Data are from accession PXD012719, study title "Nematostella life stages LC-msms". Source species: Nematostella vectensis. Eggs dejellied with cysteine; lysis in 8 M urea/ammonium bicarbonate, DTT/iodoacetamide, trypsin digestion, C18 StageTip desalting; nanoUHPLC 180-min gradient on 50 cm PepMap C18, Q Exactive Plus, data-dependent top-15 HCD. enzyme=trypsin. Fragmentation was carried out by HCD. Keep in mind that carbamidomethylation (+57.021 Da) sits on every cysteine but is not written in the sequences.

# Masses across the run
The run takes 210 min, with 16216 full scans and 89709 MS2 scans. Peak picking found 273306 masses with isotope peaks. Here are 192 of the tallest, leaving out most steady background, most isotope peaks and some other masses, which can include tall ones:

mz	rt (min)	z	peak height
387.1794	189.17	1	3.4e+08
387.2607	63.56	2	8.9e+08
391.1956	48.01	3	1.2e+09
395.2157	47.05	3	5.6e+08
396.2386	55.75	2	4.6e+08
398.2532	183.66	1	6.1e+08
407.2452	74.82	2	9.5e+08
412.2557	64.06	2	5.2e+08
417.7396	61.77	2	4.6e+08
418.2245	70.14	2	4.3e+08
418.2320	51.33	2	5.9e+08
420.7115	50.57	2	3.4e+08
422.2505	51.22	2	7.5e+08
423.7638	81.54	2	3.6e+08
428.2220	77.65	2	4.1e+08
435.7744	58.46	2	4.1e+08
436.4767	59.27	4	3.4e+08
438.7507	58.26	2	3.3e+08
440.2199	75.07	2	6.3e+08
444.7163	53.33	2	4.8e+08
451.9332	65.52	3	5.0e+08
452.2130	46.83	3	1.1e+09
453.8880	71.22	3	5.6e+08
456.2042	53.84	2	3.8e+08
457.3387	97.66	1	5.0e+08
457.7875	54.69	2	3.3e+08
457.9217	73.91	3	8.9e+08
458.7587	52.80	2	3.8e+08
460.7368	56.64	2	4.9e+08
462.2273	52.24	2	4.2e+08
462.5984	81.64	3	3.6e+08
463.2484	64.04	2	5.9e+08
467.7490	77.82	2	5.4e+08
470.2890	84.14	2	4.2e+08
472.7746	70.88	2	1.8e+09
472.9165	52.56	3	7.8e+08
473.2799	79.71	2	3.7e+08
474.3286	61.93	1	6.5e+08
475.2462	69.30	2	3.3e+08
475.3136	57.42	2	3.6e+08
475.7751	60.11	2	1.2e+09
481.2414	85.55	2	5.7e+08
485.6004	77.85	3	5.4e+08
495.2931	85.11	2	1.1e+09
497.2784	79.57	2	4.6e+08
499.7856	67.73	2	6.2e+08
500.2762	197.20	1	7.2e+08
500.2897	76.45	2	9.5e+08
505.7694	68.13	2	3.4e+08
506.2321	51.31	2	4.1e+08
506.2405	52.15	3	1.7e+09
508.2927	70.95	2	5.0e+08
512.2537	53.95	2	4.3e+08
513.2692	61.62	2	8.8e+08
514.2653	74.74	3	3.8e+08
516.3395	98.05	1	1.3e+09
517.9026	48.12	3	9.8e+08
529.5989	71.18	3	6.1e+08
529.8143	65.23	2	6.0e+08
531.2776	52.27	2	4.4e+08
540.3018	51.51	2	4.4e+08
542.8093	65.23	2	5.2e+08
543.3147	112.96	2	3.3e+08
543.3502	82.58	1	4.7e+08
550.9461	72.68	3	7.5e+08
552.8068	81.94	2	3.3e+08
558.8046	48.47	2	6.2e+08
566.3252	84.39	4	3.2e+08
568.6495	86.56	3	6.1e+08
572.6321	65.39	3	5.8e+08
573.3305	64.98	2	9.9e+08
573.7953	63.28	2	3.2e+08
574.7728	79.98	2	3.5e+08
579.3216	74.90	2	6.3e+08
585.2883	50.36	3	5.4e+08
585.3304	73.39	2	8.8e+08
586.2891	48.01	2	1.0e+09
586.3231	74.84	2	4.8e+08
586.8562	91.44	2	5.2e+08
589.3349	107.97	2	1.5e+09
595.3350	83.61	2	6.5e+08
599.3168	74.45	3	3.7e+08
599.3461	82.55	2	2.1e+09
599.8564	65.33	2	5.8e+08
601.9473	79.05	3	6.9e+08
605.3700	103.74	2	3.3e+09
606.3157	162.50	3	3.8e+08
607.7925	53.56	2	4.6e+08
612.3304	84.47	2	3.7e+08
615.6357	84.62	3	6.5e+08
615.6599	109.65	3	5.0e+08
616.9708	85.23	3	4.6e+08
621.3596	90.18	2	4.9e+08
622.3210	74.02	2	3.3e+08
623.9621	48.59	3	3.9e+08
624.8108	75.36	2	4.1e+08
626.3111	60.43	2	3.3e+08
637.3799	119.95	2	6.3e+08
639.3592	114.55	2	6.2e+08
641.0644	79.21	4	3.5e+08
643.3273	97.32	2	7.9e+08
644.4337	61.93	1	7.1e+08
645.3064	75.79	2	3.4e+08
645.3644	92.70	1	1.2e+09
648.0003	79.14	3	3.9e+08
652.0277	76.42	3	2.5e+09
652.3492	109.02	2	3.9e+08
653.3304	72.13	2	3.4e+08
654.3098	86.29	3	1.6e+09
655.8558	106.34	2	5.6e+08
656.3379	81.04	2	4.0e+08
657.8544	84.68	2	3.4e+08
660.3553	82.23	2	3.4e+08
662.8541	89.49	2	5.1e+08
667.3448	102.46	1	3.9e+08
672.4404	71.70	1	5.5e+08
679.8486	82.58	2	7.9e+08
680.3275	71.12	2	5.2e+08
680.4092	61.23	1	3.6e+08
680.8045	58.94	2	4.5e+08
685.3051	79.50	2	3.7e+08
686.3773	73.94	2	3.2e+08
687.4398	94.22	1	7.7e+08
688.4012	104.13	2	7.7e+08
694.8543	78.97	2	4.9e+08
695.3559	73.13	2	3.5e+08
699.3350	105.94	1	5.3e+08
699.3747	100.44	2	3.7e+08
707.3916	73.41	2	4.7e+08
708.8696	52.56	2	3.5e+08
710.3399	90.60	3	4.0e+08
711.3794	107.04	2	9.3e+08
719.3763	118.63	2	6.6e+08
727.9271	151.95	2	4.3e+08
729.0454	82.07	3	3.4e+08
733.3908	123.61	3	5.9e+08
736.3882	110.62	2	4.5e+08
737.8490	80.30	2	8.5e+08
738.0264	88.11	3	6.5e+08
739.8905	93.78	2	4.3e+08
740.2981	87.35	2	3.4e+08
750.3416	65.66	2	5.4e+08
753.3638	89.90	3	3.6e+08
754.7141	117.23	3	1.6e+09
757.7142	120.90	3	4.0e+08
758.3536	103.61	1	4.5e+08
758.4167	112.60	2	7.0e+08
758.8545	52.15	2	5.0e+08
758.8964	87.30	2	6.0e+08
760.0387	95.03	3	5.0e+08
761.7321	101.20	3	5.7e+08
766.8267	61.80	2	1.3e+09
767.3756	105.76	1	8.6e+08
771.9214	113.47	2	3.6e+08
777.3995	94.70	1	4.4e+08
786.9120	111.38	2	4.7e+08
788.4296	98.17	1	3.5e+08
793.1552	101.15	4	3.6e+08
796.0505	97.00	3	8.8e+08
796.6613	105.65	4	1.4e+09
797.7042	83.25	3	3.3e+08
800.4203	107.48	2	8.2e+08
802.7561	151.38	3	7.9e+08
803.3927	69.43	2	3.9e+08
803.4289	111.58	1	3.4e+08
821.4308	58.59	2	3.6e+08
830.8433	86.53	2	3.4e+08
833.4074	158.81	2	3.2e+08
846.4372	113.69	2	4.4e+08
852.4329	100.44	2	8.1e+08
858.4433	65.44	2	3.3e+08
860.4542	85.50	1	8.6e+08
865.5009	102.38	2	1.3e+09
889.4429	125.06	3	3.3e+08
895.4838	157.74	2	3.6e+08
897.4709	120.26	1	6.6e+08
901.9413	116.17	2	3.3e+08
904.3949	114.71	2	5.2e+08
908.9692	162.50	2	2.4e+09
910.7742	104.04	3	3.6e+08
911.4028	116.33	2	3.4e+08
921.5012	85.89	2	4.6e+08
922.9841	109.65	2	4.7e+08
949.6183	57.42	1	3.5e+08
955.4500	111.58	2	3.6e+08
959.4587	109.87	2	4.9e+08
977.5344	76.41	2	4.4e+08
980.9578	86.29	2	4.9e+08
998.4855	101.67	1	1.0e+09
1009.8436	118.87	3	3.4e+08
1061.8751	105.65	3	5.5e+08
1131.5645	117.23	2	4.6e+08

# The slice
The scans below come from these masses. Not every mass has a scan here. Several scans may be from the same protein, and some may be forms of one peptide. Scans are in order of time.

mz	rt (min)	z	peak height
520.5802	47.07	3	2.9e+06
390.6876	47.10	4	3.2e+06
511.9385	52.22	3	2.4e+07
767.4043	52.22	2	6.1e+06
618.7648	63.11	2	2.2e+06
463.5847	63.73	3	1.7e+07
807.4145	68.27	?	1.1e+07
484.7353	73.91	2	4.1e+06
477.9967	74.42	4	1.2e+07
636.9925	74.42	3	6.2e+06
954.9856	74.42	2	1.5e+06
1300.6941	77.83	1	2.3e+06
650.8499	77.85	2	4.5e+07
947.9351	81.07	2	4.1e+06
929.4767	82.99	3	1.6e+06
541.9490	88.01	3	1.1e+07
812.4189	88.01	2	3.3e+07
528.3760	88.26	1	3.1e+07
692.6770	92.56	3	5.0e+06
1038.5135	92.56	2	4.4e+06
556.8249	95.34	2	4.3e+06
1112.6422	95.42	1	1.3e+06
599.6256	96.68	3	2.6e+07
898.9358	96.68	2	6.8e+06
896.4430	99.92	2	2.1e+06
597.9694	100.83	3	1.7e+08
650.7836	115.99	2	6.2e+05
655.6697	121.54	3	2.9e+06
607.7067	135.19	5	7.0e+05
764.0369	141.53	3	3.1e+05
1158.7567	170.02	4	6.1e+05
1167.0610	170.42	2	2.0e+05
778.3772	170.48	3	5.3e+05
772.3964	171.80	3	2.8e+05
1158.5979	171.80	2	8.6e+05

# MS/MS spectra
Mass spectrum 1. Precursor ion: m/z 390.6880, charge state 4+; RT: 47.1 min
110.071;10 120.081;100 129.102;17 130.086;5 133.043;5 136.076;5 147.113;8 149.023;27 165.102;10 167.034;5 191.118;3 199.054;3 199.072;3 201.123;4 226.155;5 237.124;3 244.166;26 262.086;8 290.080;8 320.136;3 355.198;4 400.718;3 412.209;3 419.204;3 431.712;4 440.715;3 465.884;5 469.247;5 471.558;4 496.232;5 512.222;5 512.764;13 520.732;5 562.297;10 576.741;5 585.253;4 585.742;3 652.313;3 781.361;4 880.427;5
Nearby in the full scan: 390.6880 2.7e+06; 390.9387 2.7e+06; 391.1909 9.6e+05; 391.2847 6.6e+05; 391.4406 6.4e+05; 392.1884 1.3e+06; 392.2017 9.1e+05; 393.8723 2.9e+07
Possible sequences:
1. FCEVSHVRGDEPK	0.99
Labelled peaks:
y1+: 147.113
y2+: 244.166
y7++: 400.718
y8++: 469.247
y9++: 512.764
y10++: 562.297
y12+++: 471.558
y1-H2O+: 129.102
y1-NH3+: 130.086
y2-H2O+: 226.155
y3-H2O+: 355.198
internal CE-CO: 262.086
internal CE: 290.080
H immonium: 110.071
F immonium: 120.081
C(cam) immonium: 133.043

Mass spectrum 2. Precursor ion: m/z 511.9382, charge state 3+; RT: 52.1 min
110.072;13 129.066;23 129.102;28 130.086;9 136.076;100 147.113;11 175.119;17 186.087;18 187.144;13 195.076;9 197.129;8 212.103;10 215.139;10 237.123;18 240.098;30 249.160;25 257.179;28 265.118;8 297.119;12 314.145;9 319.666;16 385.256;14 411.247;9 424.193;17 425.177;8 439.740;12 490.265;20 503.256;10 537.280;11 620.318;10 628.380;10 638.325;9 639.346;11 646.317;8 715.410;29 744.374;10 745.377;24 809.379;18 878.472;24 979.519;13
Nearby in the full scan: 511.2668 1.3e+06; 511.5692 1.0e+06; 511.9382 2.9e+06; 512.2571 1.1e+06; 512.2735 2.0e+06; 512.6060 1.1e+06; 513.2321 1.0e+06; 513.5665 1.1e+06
Possible sequences:
1. QQGQITYSDPIRK	0.99
Labelled peaks:
y1+: 147.113
y4++: 257.179
y5+: 628.380
y6+: 715.410
y7+: 878.472
y7++: 439.740
y8+: 979.519
y8++: 490.265
y11++: 639.346
b3+: 314.145
y1-H2O+: 129.102
y1-NH3+: 130.086
b2-NH3+: 240.098
b3-NH3+: 297.119
b4-H2O+: 424.193
b4-NH3+: 425.177
b5-H2O+: 537.280
b6-H2O+: 638.325
internal QG: 186.087
internal IT-CO: 187.144
internal IT-H2O: 197.129
internal IT: 215.139
internal TY-CO: 237.123
internal TY: 265.118
Y immonium: 136.076

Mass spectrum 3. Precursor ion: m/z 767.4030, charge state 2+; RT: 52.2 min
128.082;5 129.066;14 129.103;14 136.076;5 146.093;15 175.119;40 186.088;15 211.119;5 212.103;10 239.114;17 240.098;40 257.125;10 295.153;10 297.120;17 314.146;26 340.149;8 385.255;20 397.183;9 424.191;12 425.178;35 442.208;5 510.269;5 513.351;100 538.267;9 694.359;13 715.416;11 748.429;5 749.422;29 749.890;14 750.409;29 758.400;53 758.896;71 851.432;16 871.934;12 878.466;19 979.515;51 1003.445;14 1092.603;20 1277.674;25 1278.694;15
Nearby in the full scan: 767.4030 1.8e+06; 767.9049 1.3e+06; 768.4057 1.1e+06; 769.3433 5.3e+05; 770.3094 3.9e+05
Same neutral mass as scan 2, in a different charge state and at about the same time. Shared peaks include that scan's b3+, y6+, y7+ and y8+.
Possible sequences:
1. QQGQITYSDPIRK	0.99
Labelled peaks:
y4+: 513.351
y6+: 715.416
y7+: 878.466
y8+: 979.515
y9+: 1092.603
y11+: 1277.674
b2+: 257.125
b3+: 314.146
b4+: 442.208
b12++: 694.359
y1-H2O+: 129.103
b2-H2O+: 239.114
b2-NH3+: 240.098
b3-NH3+: 297.120
b4-H2O+: 424.191
b4-NH3+: 425.178
b5-NH3+: 538.267
b9-H2O+: 1003.445
parent-H2O++: 758.400
parent-NH3++: 758.896
internal QG: 186.088
Y immonium: 136.076

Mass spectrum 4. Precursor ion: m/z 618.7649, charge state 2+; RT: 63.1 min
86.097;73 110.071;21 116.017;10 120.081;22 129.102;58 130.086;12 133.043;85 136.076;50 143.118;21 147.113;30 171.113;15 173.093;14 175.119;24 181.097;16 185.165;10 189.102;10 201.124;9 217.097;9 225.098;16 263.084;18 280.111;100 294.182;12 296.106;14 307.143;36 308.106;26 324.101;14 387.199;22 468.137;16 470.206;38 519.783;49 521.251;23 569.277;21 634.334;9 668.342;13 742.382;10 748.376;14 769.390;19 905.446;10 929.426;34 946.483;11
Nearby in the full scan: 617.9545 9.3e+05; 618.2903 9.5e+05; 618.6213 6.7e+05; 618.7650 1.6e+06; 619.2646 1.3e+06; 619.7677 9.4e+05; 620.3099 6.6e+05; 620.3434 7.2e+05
Possible sequences:
1. CFCTVVYCK	0.99
Labelled peaks:
y1+: 147.113
y2+: 307.143
y3+: 470.206
y4+: 569.277
y5+: 668.342
y6+: 769.390
y7+: 929.426
b2+: 308.106
b3+: 468.137
y1-H2O+: 129.102
y1-NH3+: 130.086
a1+: 133.043
a2+: 280.111
internal TV: 201.124
internal YC-CO: 296.106
internal YC: 324.101
F immonium: 120.081
Y immonium: 136.076
Apparently also in the isolation window: SHGYLTSCPTNLGTGMR, 3+, precursor 617.95. Ions: y1+ 175.119, b2+ 225.098, y5+ 521.251, y6+ 634.334, y7+ 748.376, y9+ 946.483

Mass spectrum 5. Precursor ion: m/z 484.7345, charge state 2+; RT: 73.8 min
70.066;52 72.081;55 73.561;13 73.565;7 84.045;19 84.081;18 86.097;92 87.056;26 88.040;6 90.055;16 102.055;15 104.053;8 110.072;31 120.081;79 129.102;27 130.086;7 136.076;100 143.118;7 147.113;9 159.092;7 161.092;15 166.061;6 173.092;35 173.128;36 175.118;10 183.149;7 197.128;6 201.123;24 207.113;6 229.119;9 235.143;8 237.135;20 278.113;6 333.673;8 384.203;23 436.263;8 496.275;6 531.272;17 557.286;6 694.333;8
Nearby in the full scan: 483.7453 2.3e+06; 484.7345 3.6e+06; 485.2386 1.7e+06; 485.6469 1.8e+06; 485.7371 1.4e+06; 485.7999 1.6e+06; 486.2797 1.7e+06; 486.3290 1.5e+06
Possible sequences:
1. VHFFYNAA	0.85
2. none of these	0.15
Labelled peaks:
y1+: 90.055
y2+: 161.092
b2+: 237.135
b3+: 384.203
b4+: 531.272
b5+: 694.333
internal YN: 278.113
V immonium: 72.081
N immonium: 87.056
H immonium: 110.072
F immonium: 120.081
Y immonium: 136.076

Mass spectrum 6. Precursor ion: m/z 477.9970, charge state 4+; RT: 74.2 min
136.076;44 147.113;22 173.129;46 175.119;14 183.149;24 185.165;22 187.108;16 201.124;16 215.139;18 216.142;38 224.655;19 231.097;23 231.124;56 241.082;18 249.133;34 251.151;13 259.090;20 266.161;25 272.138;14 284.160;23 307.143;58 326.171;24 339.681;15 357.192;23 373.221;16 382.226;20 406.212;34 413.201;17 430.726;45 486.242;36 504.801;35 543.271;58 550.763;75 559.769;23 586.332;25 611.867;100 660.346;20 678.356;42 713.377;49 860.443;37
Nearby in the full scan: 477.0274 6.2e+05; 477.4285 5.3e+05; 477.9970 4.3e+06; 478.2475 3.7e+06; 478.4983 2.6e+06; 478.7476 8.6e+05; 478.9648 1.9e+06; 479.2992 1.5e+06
Possible sequences:
1. KHPLDSIEEFGLHVCK	0.99
Labelled peaks:
y1+: 147.113
y2+: 307.143
y3+: 406.212
y4+: 543.271
y4++: 272.138
y6+: 713.377
y6++: 357.192
y7+: 860.443
y7++: 430.726
y9++: 559.769
b2+: 266.161
b6+: 678.356
b6++: 339.681
y8-H2O++: 486.242
y9-H2O++: 550.763
b2-NH3+: 249.133
b6-H2O+: 660.346
internal SI-CO: 173.129
internal SI: 201.124
internal EE-CO: 231.097
internal EE-H2O: 241.082
internal LH: 251.151
internal EE: 259.090
internal PLD: 326.171
internal PLDS: 413.201

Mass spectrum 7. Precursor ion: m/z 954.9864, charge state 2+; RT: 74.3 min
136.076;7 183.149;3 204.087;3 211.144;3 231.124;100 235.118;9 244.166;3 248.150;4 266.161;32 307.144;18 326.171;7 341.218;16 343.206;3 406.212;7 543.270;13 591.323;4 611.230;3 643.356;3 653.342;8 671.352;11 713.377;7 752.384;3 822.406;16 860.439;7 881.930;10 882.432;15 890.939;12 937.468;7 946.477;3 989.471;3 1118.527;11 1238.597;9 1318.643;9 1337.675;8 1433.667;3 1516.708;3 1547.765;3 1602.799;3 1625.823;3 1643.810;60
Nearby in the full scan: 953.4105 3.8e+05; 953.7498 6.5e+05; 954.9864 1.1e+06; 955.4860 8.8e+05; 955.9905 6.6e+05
The same neutral mass as scan 6, at another charge and at about the same time. Shared peaks include scan 6's b2+, y2+, y3+, y4+, y6+ and y7+.
Possible sequences:
1. KHPLDSIEEFGLHVCK	0.99
Labelled peaks:
y2+: 307.144
y3+: 406.212
y4+: 543.270
y6+: 713.377
y7+: 860.439
y8+: 989.471
y9+: 1118.527
y11+: 1318.643
y12+: 1433.667
y14+: 1643.810
y14++: 822.406
y15++: 890.939
b2+: 266.161
b5+: 591.323
b13++: 752.384
b15++: 881.930
y15-NH3++: 882.432
b2-H2O+: 248.150
parent-NH3++: 946.477
internal PL-CO: 183.149
internal PL: 211.144
internal HP: 235.118
internal PLD: 326.171

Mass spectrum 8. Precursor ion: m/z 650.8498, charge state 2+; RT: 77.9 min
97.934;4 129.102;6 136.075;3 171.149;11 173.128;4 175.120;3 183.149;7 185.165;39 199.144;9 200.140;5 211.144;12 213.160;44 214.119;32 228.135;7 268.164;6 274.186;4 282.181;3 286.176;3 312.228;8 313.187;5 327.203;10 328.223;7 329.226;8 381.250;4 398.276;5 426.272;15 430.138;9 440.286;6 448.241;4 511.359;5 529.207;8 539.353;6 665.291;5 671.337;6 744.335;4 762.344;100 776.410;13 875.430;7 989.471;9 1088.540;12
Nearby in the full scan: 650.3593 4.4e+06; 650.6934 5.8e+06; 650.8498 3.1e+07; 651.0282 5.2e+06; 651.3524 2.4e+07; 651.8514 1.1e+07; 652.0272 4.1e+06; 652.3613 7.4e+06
Possible sequences:
1. LVVNIPGCDVSK	0.99
Labelled peaks:
y4+: 448.241
y6+: 665.291
y7+: 762.344
y8+: 875.430
y9+: 989.471
y10+: 1088.540
b2+: 213.160
b3+: 312.228
b4+: 426.272
b5+: 539.353
y1-H2O+: 129.102
y7-H2O+: 744.335
a2+: 185.165
a4+: 398.276
a5+: 511.359
internal VV-CO: 171.149
internal IP-CO: 183.149
internal VV: 199.144
internal NI-CO: 200.140
internal IP: 211.144
internal VN: 214.119
internal NI: 228.135
internal IPG: 268.164
internal VVN: 313.187
internal VNI: 327.203
internal PGCD: 430.138
internal PGCDV: 529.207

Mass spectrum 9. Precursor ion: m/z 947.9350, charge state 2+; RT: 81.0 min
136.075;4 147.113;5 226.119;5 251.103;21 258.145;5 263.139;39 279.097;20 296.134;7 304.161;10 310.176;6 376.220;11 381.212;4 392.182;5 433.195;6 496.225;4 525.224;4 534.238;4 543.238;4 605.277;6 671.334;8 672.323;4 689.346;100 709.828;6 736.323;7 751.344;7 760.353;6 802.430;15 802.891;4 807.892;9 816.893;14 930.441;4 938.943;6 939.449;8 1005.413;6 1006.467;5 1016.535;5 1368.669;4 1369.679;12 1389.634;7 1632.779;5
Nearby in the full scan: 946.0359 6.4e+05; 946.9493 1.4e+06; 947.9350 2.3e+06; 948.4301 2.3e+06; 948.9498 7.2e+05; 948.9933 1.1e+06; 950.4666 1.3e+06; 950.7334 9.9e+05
Possible sequences:
1. DYLNGDNSDVIPTDTQK	0.99
Labelled peaks:
y1+: 147.113
y3+: 376.220
y6+: 689.346
y7+: 802.430
b2+: 279.097
b3+: 392.182
y2-NH3+: 258.145
y6-H2O+: 671.334
y6-NH3+: 672.323
a2+: 251.103
internal PTDTQ: 543.238
Y immonium: 136.075

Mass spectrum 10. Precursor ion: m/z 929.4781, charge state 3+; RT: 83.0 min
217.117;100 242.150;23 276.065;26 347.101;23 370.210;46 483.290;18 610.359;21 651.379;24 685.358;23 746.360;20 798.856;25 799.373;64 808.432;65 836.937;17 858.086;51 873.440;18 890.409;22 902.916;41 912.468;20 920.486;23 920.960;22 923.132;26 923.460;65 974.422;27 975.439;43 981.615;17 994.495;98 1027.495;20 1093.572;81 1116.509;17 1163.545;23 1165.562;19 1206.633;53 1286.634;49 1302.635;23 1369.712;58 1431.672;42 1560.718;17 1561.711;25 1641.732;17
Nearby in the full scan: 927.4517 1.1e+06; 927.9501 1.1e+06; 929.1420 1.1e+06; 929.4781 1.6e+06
Possible sequences:
1. AQFNRGESPELSDEKDIHTVASLLK as its M+2 isotope	0.65
2. none of these	0.35
Labelled peaks:
y9+: 981.615
b8+: 890.409
b10+: 1116.509
b13+: 1431.672
b14+: 1560.718
b18++: 1027.495
parent-NH3+++: 923.132
parent-NH3+++ isotope: 923.460
b14+ isotope: 1561.711

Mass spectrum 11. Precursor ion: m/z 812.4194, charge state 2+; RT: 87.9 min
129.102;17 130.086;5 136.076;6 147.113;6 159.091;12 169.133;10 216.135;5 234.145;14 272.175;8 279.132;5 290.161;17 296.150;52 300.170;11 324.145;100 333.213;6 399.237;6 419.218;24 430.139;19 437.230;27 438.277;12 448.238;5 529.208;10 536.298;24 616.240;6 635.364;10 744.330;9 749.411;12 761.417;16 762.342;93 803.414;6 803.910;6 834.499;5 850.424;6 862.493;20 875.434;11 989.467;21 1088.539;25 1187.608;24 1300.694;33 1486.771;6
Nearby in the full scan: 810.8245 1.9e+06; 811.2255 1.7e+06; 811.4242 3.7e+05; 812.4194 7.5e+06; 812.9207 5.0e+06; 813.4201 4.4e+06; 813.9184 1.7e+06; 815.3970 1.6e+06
Compared with scan 8, the neutral mass is about 323.14 Da heavier. The peaks in common include scan 8's y4+, y7+, y8+, y9+ and y10+. Shifted by that mass: scan 8's b2+ to 536.298 (b4+ here), b3+ to 635.364 (b5+ here), b4+ to 749.411 (b6+ here), b5+ to 862.493 (b7+ here).
Possible sequences:
1. HWLVVNIPGCDVSK	0.99
Labelled peaks:
y1+: 147.113
y2+: 234.145
y3+: 333.213
y4+: 448.238
y7+: 762.342
y8+: 875.434
y9+: 989.467
y10+: 1088.539
y11+: 1187.608
y12+: 1300.694
y13+: 1486.771
b2+: 324.145
b3+: 437.230
b4+: 536.298
b5+: 635.364
b6+: 749.411
b7+: 862.493
y1-H2O+: 129.102
y1-NH3+: 130.086
y2-H2O+: 216.135
y7-H2O+: 744.330
b3-H2O+: 419.218
a2+: 296.150
a7+: 834.499
parent-H2O++: 803.414
parent-NH3++: 803.910
internal WL-CO: 272.175
internal WL: 300.170
internal WLV: 399.237
internal PGCD: 430.139
internal PGCDV: 529.208
internal PGCDVS: 616.240
W immonium: 159.091

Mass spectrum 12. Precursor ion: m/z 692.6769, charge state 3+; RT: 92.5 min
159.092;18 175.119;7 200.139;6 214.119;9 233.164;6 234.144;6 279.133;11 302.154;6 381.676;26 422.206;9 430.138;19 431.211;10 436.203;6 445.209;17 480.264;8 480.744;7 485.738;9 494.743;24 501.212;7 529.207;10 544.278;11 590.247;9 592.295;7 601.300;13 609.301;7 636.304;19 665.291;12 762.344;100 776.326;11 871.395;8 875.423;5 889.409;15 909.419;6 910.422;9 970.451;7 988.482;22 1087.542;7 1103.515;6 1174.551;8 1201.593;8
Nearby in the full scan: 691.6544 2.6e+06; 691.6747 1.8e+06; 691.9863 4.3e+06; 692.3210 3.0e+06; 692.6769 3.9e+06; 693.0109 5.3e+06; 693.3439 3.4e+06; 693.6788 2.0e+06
Compared with scan 11, the neutral mass is about 452.18 Da heavier. Shared peaks include scan 11's y2+, y7+ and y8+. Moved by the same mass: that scan's b2+ to 776.326 (b5+ here), b3+ to 889.409 (b6+ here), b4+ to 988.482 (b7+ here), b5+ to 1087.542 (b8+ here), b6+ to 1201.593 (b9+ here).
Possible sequences:
1. EWHHWLVVNIPGCDVSK	0.99
Labelled peaks:
y2+: 234.144
y6+: 665.291
y7+: 762.344
y7++: 381.676
y8+: 875.423
b4+: 590.247
b5+: 776.326
b6+: 889.409
b6++: 445.209
b7+: 988.482
b7++: 494.743
b8+: 1087.542
b8++: 544.278
b9+: 1201.593
b9++: 601.300
y4-NH3+: 431.211
b6-H2O+: 871.395
b6-H2O++: 436.203
b7-H2O++: 485.738
b9-H2O++: 592.295
internal VN: 214.119
internal PGCD: 430.138
internal PGCDV: 529.207
W immonium: 159.092

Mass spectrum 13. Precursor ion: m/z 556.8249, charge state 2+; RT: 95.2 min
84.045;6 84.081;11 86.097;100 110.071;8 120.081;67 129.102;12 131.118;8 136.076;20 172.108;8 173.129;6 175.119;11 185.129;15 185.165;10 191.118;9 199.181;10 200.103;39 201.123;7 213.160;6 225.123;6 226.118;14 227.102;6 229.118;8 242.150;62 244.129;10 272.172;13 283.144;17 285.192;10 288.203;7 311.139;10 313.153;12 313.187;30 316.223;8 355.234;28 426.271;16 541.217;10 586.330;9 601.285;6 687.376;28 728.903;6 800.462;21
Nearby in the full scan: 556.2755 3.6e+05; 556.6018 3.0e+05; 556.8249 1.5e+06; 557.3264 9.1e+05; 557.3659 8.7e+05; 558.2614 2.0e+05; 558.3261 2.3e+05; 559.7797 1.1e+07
Possible sequences:
1. [+43.0058]-GVIITSNIPR	0.85
2. none of these	0.15
Labelled peaks:
y1+: 175.119
y2+: 272.172
y5+: 586.330
y6+: 687.376
y7+: 800.462
b2+: 200.103
b3+: 313.187
b4+: 426.271
a2+: 172.108
a3+: 285.192
internal VI-CO: 185.165
internal VI: 213.160
L/I immonium: 86.097

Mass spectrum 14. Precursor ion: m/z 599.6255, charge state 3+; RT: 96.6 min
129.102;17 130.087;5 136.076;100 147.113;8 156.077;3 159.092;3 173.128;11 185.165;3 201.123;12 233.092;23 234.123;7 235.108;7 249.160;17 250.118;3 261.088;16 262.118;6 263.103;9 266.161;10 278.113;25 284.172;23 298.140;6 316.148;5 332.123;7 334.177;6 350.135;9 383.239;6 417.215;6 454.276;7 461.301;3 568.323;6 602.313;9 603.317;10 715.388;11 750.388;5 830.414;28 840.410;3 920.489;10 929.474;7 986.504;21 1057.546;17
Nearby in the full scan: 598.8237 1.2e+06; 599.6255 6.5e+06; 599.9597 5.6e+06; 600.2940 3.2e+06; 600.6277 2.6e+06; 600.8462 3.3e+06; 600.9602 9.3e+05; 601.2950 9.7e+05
Possible sequences:
1. YNFDSLAGVDFNAVHK	0.99
Labelled peaks:
y1+: 147.113
y2+: 284.172
y3+: 383.239
y4+: 454.276
y5+: 568.323
y6+: 715.388
y7+: 830.414
y8+: 929.474
y9+: 986.504
y10+: 1057.546
b2+: 278.113
y1-H2O+: 129.102
y1-NH3+: 130.087
y2-H2O+: 266.161
b2-NH3+: 261.088
a2+: 250.118
internal SL-CO: 173.128
internal SL: 201.123
internal NF-CO: 234.123
internal FD-CO: 235.108
internal NF: 262.118
internal FD: 263.103
internal DSL-H2O: 298.140
internal DSL: 316.148
internal FDS-H2O: 332.123
internal FDS: 350.135
Y immonium: 136.076

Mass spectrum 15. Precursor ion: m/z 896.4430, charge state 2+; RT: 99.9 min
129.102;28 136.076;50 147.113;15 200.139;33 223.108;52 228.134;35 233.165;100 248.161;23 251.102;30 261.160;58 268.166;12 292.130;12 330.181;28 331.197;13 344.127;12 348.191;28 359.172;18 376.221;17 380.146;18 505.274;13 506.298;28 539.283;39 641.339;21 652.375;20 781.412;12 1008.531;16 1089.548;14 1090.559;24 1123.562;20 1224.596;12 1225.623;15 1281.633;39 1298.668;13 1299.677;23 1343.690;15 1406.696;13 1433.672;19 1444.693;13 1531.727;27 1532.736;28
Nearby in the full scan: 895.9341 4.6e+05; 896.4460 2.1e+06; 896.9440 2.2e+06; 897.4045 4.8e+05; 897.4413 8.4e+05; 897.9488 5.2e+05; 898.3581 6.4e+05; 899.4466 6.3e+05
Possible sequences:
1. IFSYGTDINELYQTK	0.99
Labelled peaks:
y1+: 147.113
y2+: 248.161
y3+: 376.221
y4+: 539.283
y6+: 781.412
y8+: 1008.531
y9+: 1123.562
y10+: 1224.596
y11+: 1281.633
y12+: 1444.693
y13+: 1531.727
b2+: 261.160
b3+: 348.191
y1-H2O+: 129.102
b3-H2O+: 330.181
a2+: 233.165
internal IN-CO: 200.139
internal SY-CO: 223.108
internal IN: 228.134
internal SY: 251.102
internal YQ: 292.130
Y immonium: 136.076
y13+ isotope: 1532.736

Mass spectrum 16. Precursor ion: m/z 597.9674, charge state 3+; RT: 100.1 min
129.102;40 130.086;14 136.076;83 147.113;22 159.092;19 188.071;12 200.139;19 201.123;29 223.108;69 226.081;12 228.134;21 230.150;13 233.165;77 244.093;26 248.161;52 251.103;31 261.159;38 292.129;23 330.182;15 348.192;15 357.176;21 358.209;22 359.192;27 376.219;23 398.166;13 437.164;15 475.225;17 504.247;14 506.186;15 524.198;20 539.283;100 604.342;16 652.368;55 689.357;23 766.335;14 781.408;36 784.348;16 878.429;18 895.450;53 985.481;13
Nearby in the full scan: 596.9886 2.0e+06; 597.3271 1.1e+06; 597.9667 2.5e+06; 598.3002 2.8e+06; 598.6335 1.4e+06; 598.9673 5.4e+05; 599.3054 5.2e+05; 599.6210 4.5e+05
Same neutral mass as scan 15, at another charge and at about the same time. The peaks in common include scan 15's b2+, b3+, y1+, y2+, y3+, y4+ and y6+.
Possible sequences:
1. IFSYGTDINELYQTK	0.99
Labelled peaks:
y1+: 147.113
y2+: 248.161
y3+: 376.219
y4+: 539.283
y5+: 652.368
y6+: 781.408
y7+: 895.450
b2+: 261.159
b3+: 348.192
b7+: 784.348
y1-H2O+: 129.102
y1-NH3+: 130.086
y2-H2O+: 230.150
y3-H2O+: 358.209
y3-NH3+: 359.192
y7-NH3+: 878.429
b3-H2O+: 330.182
b7-H2O+: 766.335
a2+: 233.165
internal IN-CO: 200.139
internal SY-CO: 223.108
internal NE-H2O: 226.081
internal IN: 228.134
internal NE: 244.093
internal SY: 251.103
internal YQ: 292.129
internal INE: 357.176
internal YGTD: 437.164
Y immonium: 136.076

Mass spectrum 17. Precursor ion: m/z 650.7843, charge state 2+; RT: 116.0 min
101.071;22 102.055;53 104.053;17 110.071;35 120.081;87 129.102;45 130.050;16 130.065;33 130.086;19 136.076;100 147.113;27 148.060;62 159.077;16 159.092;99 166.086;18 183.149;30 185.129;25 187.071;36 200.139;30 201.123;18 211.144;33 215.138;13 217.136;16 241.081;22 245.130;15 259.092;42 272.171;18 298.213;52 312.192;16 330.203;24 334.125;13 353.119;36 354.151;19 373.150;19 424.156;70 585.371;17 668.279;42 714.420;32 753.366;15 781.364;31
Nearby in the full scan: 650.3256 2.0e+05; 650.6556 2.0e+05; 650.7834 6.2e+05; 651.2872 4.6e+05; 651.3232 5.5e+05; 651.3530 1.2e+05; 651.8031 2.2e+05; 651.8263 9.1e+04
Possible sequences:
1. [+43.0058]-GHDAPFIWGEE	0.85
2. none of these	0.15
Labelled peaks:
y1+: 148.060
y3+: 334.125
b3+: 353.119
b4+: 424.156
b6+: 668.279
b7+: 781.364
y1-H2O+: 130.050
y2-H2O+: 259.092
a7+: 753.366
internal DA-CO: 159.077
internal DA: 187.071
internal PF: 245.130
internal WGE: 373.150
E immonium: 102.055
H immonium: 110.071
F immonium: 120.081
W immonium: 159.092

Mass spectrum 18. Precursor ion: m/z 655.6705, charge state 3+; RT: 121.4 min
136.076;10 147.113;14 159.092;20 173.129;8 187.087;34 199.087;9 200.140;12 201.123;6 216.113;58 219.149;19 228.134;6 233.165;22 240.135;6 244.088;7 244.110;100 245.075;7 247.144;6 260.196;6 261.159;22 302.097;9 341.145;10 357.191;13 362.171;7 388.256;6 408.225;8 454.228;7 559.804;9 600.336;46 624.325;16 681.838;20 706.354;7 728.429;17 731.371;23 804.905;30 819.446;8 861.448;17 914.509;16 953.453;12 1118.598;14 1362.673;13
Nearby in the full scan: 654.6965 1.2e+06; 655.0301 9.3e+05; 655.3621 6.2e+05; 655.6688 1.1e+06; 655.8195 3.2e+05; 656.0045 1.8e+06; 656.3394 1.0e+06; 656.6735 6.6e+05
Possible sequences:
1. SIFEDSSPVAIITTDELK	0.90
Labelled peaks:
y1+: 147.113
y2+: 260.196
y6+: 706.354
y7+: 819.446
b2+: 201.123
y8-H2O+: 914.509
a2+: 173.129

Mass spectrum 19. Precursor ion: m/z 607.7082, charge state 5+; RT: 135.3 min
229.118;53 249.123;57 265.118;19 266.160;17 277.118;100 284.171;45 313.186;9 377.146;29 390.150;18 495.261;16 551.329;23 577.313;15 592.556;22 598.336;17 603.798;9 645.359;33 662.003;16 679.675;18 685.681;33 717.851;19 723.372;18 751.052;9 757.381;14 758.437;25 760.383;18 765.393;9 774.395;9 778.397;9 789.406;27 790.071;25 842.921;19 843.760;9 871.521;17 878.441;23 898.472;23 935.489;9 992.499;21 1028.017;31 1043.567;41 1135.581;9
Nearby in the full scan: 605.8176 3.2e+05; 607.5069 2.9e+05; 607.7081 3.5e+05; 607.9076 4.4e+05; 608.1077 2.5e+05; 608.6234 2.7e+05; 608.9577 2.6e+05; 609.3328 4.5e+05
Possible sequences:
1. DLFEYPTIADIAHLIDDKLEQHGDHK as its M+1 isotope	0.90
Labelled peaks:
y2+: 284.171
y10++: 603.798
y12++: 717.851
y13++: 774.395
y14++: 842.921
y15++: 878.441
y17++: 992.499
y17+++: 662.003
y18++: 1028.017
y18+++: 685.681
y19+++: 723.372
y21+++: 789.406
y22+++: 843.760
b2+: 229.118
y2-H2O+: 266.160
y13-H2O++: 765.393

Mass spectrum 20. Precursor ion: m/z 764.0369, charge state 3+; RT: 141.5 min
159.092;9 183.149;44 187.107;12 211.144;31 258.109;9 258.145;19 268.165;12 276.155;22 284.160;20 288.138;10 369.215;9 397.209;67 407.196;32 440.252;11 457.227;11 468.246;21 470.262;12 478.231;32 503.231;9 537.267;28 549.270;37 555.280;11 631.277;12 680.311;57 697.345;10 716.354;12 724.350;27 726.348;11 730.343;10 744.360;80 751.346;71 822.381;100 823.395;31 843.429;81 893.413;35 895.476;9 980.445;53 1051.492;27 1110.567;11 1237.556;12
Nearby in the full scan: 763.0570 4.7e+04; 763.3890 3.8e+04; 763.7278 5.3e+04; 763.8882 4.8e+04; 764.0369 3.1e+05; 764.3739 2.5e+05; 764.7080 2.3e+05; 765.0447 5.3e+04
Possible sequences:
1. VGMVDEIVPLGEASAAAMAAMEK	0.90
Labelled peaks:
y2+: 276.155
y3+: 407.196
y4+: 478.231
y5+: 549.270
y6+: 680.311
y7+: 751.346
y8+: 822.381
y9+: 893.413
y10+: 980.445
y11+: 1051.492
y13+: 1237.556
y15++: 724.350
b3+: 288.138
b6+: 631.277
b7+: 744.360
b8+: 843.429
y2-H2O+: 258.145
b7-H2O+: 726.348
internal PL-CO: 183.149
internal PL: 211.144
internal GEA: 258.109
internal PLG: 268.165
internal PLGE: 397.209
internal VDEI: 457.227
internal PLGEA: 468.246
internal PLGEAS: 555.280

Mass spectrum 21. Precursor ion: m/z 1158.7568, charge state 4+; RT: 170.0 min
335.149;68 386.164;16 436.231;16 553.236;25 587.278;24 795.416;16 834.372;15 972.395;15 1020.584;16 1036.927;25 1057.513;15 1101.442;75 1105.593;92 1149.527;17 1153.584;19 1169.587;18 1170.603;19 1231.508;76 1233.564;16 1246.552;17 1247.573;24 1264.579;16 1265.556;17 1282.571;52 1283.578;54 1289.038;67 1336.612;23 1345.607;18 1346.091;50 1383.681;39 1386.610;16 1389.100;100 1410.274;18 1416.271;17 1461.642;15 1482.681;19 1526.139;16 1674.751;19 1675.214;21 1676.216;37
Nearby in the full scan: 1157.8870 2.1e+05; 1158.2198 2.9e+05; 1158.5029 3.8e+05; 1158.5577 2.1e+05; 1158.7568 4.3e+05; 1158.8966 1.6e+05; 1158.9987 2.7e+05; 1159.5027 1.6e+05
Possible sequences:
1. DNGVAELVMHSEPSNSWSLDFLEEFCLAMEDLENDRDCR as its M+2 isotope	0.85
2. none of these	0.15
Labelled peaks:
y2+: 335.149
y15++: 972.395
y16++: 1036.927
y17++: 1101.442
y19++: 1231.508
y20++: 1289.038
y22++: 1389.100
b4+: 386.164
b12+: 1282.571
b16++: 834.372
b12-H2O+: 1264.579
b12-NH3+: 1265.556
b21-H2O++: 1149.527
b12+ isotope: 1283.578

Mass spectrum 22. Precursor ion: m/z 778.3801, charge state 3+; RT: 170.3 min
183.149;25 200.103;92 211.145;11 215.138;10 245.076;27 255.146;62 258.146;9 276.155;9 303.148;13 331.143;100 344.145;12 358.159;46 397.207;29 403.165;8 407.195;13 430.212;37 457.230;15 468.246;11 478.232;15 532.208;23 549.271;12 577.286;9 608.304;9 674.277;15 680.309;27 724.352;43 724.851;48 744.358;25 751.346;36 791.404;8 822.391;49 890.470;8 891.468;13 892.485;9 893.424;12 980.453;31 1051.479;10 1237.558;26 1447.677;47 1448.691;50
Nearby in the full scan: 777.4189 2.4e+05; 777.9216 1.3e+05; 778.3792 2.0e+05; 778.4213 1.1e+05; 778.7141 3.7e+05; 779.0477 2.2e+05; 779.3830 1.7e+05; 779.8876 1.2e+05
Relative to scan 20, the neutral mass is about 43.03 Da heavier. The peaks in common include scan 20's y6+, y7+, y8+, y9+, y10+, y11+, y13+ and y15++.
Possible sequences:
1. [+43.0058]-VGMVDEIVPLGEASAAAMAAMEK	0.90
Labelled peaks:
y2+: 276.155
y3+: 407.195
y4+: 478.232
y5+: 549.271
y6+: 680.309
y7+: 751.346
y8+: 822.391
y9+: 893.424
y10+: 980.453
y11+: 1051.479
y13+: 1237.558
y15+: 1447.677
y15++: 724.352
b2+: 200.103
b3+: 331.143
b4+: 430.212
b6+: 674.277
y2-H2O+: 258.146
a3+: 303.148
internal PL-CO: 183.149
internal PL: 211.145
internal DE: 245.076
internal VDE: 344.145
internal DEI: 358.159
internal PLGE: 397.207
internal GMVD: 403.165
internal VDEI: 457.230
internal PLGEA: 468.246
y15++ isotope: 724.851
y15+ isotope: 1448.691

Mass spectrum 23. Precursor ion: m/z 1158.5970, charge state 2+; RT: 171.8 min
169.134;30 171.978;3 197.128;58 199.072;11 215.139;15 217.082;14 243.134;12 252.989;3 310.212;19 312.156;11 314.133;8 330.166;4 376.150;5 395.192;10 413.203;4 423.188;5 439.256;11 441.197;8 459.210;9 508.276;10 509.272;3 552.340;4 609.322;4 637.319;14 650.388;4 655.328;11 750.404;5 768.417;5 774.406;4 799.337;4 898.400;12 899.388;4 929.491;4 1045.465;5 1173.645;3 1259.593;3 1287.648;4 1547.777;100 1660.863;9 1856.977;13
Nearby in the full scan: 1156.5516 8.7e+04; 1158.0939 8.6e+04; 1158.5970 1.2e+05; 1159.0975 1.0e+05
Possible sequences:
1. ELSEPVIPYDFFEVFLTAAK as its M+1 isotope	0.90
Labelled peaks:
y6+: 650.388
y11+: 1287.648
y13+: 1547.777
y13++: 774.406
y14+: 1660.863
y16+: 1856.977
b2+: 243.134
b3+: 330.166
b4+: 459.210
b6+: 655.328
b7+: 768.417
b3-H2O+: 312.156
b4-H2O+: 441.197
b6-H2O+: 637.319
b7-H2O+: 750.404
a2+: 215.139
internal PV-CO: 169.134
internal PV: 197.128
internal SE-H2O: 199.072
internal SE: 217.082
internal PVI: 310.212
internal SEP: 314.133
internal PYD: 376.150
internal SEPV: 413.203
internal EPVI: 439.256

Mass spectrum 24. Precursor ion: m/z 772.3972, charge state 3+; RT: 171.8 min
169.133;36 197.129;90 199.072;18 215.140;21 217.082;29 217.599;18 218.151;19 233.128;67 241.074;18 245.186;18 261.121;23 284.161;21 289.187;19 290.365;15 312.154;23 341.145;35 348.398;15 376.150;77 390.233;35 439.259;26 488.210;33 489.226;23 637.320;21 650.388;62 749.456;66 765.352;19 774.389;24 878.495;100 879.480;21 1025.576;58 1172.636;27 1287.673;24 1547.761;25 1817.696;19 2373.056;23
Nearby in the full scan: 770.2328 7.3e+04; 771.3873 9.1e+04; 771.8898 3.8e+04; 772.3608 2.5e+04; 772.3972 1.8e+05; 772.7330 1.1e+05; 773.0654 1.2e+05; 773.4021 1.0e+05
Possible sequences:
1. ELSEPVIPYDFFEVFLTAAK	0.98
Labelled peaks:
y2+: 218.151
y3+: 289.187
y4+: 390.233
y6+: 650.388
y7+: 749.456
y8+: 878.495
y9+: 1025.576
y10+: 1172.636
y11+: 1287.673
y13+: 1547.761
y13++: 774.389
b3-H2O+: 312.154
b6-H2O+: 637.320
a2+: 215.140
internal PV-CO: 169.133
internal PV: 197.129
internal SE-H2O: 199.072
internal SE: 217.082
internal PY-CO: 233.128
internal PY: 261.121
internal PYD: 376.150
internal EPVI: 439.259

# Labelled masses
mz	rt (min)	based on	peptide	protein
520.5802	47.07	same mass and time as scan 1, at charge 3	FCEVSHVRGDEPK	Uricase (A7SYI1)
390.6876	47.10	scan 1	FCEVSHVRGDEPK	Uricase (A7SYI1)
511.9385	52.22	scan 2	QQGQITYSDPIRK	Phosphatidylethanolamine-binding protein 1 (A7SQ87)
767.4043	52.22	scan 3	QQGQITYSDPIRK	Phosphatidylethanolamine-binding protein 1 (A7SQ87)
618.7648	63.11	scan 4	CFCTVVYCK	Uricase (A7SYI1)
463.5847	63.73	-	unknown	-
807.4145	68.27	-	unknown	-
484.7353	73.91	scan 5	VHFFYNAA	BPTI/Kunitz inhibitor domain-containing protein (A7SCV2)
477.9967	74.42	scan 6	KHPLDSIEEFGLHVCK	Uricase (A7SYI1)
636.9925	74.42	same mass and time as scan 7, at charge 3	KHPLDSIEEFGLHVCK	Uricase (A7SYI1)
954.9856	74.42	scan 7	KHPLDSIEEFGLHVCK	Uricase (A7SYI1)
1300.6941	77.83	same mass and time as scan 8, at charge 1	LVVNIPGCDVSK	Phosphatidylethanolamine-binding protein 1 (A7SQ87)
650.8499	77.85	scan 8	LVVNIPGCDVSK	Phosphatidylethanolamine-binding protein 1 (A7SQ87)
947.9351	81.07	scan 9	DYLNGDNSDVIPTDTQK	Uricase (A7SYI1)
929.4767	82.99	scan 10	AQFNRGESPELSDEKDIHTVASLLK as its M+2 isotope (uncertain)	Uncharacterized protein (A7RFW5), if the peptide is right
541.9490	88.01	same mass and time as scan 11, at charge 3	HWLVVNIPGCDVSK	Phosphatidylethanolamine-binding protein 1 (A7SQ87)
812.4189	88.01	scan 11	HWLVVNIPGCDVSK	Phosphatidylethanolamine-binding protein 1 (A7SQ87)
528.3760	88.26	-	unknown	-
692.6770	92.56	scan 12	EWHHWLVVNIPGCDVSK	Phosphatidylethanolamine-binding protein 1 (A7SQ87)
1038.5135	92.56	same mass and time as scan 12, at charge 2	EWHHWLVVNIPGCDVSK	Phosphatidylethanolamine-binding protein 1 (A7SQ87)
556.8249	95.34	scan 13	[+43.0058]-GVIITSNIPR	Uncharacterized protein (A7SE54)
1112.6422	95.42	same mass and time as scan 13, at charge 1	[+43.0058]-GVIITSNIPR	Uncharacterized protein (A7SE54)
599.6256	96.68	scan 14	YNFDSLAGVDFNAVHK	Uricase (A7SYI1)
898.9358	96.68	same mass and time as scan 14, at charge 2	YNFDSLAGVDFNAVHK	Uricase (A7SYI1)
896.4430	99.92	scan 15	IFSYGTDINELYQTK	Uncharacterized protein (A7SE54)
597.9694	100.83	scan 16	IFSYGTDINELYQTK	Uncharacterized protein (A7SE54)
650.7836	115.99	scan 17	[+43.0058]-GHDAPFIWGEE	Uncharacterized protein (A7SE54)
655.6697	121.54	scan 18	SIFEDSSPVAIITTDELK	Uncharacterized protein (A7T272)
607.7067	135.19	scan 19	DLFEYPTIADIAHLIDDKLEQHGDHK as its M+1 isotope	Uncharacterized protein (A7T272)
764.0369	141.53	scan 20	VGMVDEIVPLGEASAAAMAAMEK	Uncharacterized protein (A7SE54)
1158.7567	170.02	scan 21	DNGVAELVMHSEPSNSWSLDFLEEFCLAMEDLENDRDCR as its M+2 isotope	Uncharacterized protein (A7SE54)
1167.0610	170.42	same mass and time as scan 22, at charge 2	[+43.0058]-VGMVDEIVPLGEASAAAMAAMEK	Uncharacterized protein (A7SE54)
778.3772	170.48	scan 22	[+43.0058]-VGMVDEIVPLGEASAAAMAAMEK	Uncharacterized protein (A7SE54)
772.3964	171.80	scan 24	ELSEPVIPYDFFEVFLTAAK	Uncharacterized protein (A7RFW5)
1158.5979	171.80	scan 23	ELSEPVIPYDFFEVFLTAAK as its M+1 isotope	Uncharacterized protein (A7RFW5)

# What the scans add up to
- Scans 1, 4, 6, 7, 9 and 14: 5 peptides of Uricase (NEMVEDRAFT_v1g175574, A7SYI1). These scans cover residues 49-65, 74-89, 133-145 and 181-205 of its 297 residues.
- Scans 2, 3, 8, 11 and 12: 4 peptides of Phosphatidylethanolamine-binding protein 1 (NEMVEDRAFT_v1g127212, A7SQ87). These scans cover residues 37-53 and 81-93 of its 138 residues.
- Scans 13, 15, 16, 17, 20, 21 and 22: 5 peptides of Uncharacterized protein (NEMVEDRAFT_v1g114899, A7SE54). These scans cover residues 13-76, 169-191 and 250-260 of its 260 residues.
- Scans 18 and 19: 2 peptides of Uncharacterized protein (NEMVEDRAFT_v1g221241, A7T272). These scans cover residues 99-116 and 668-693 of its 705 residues.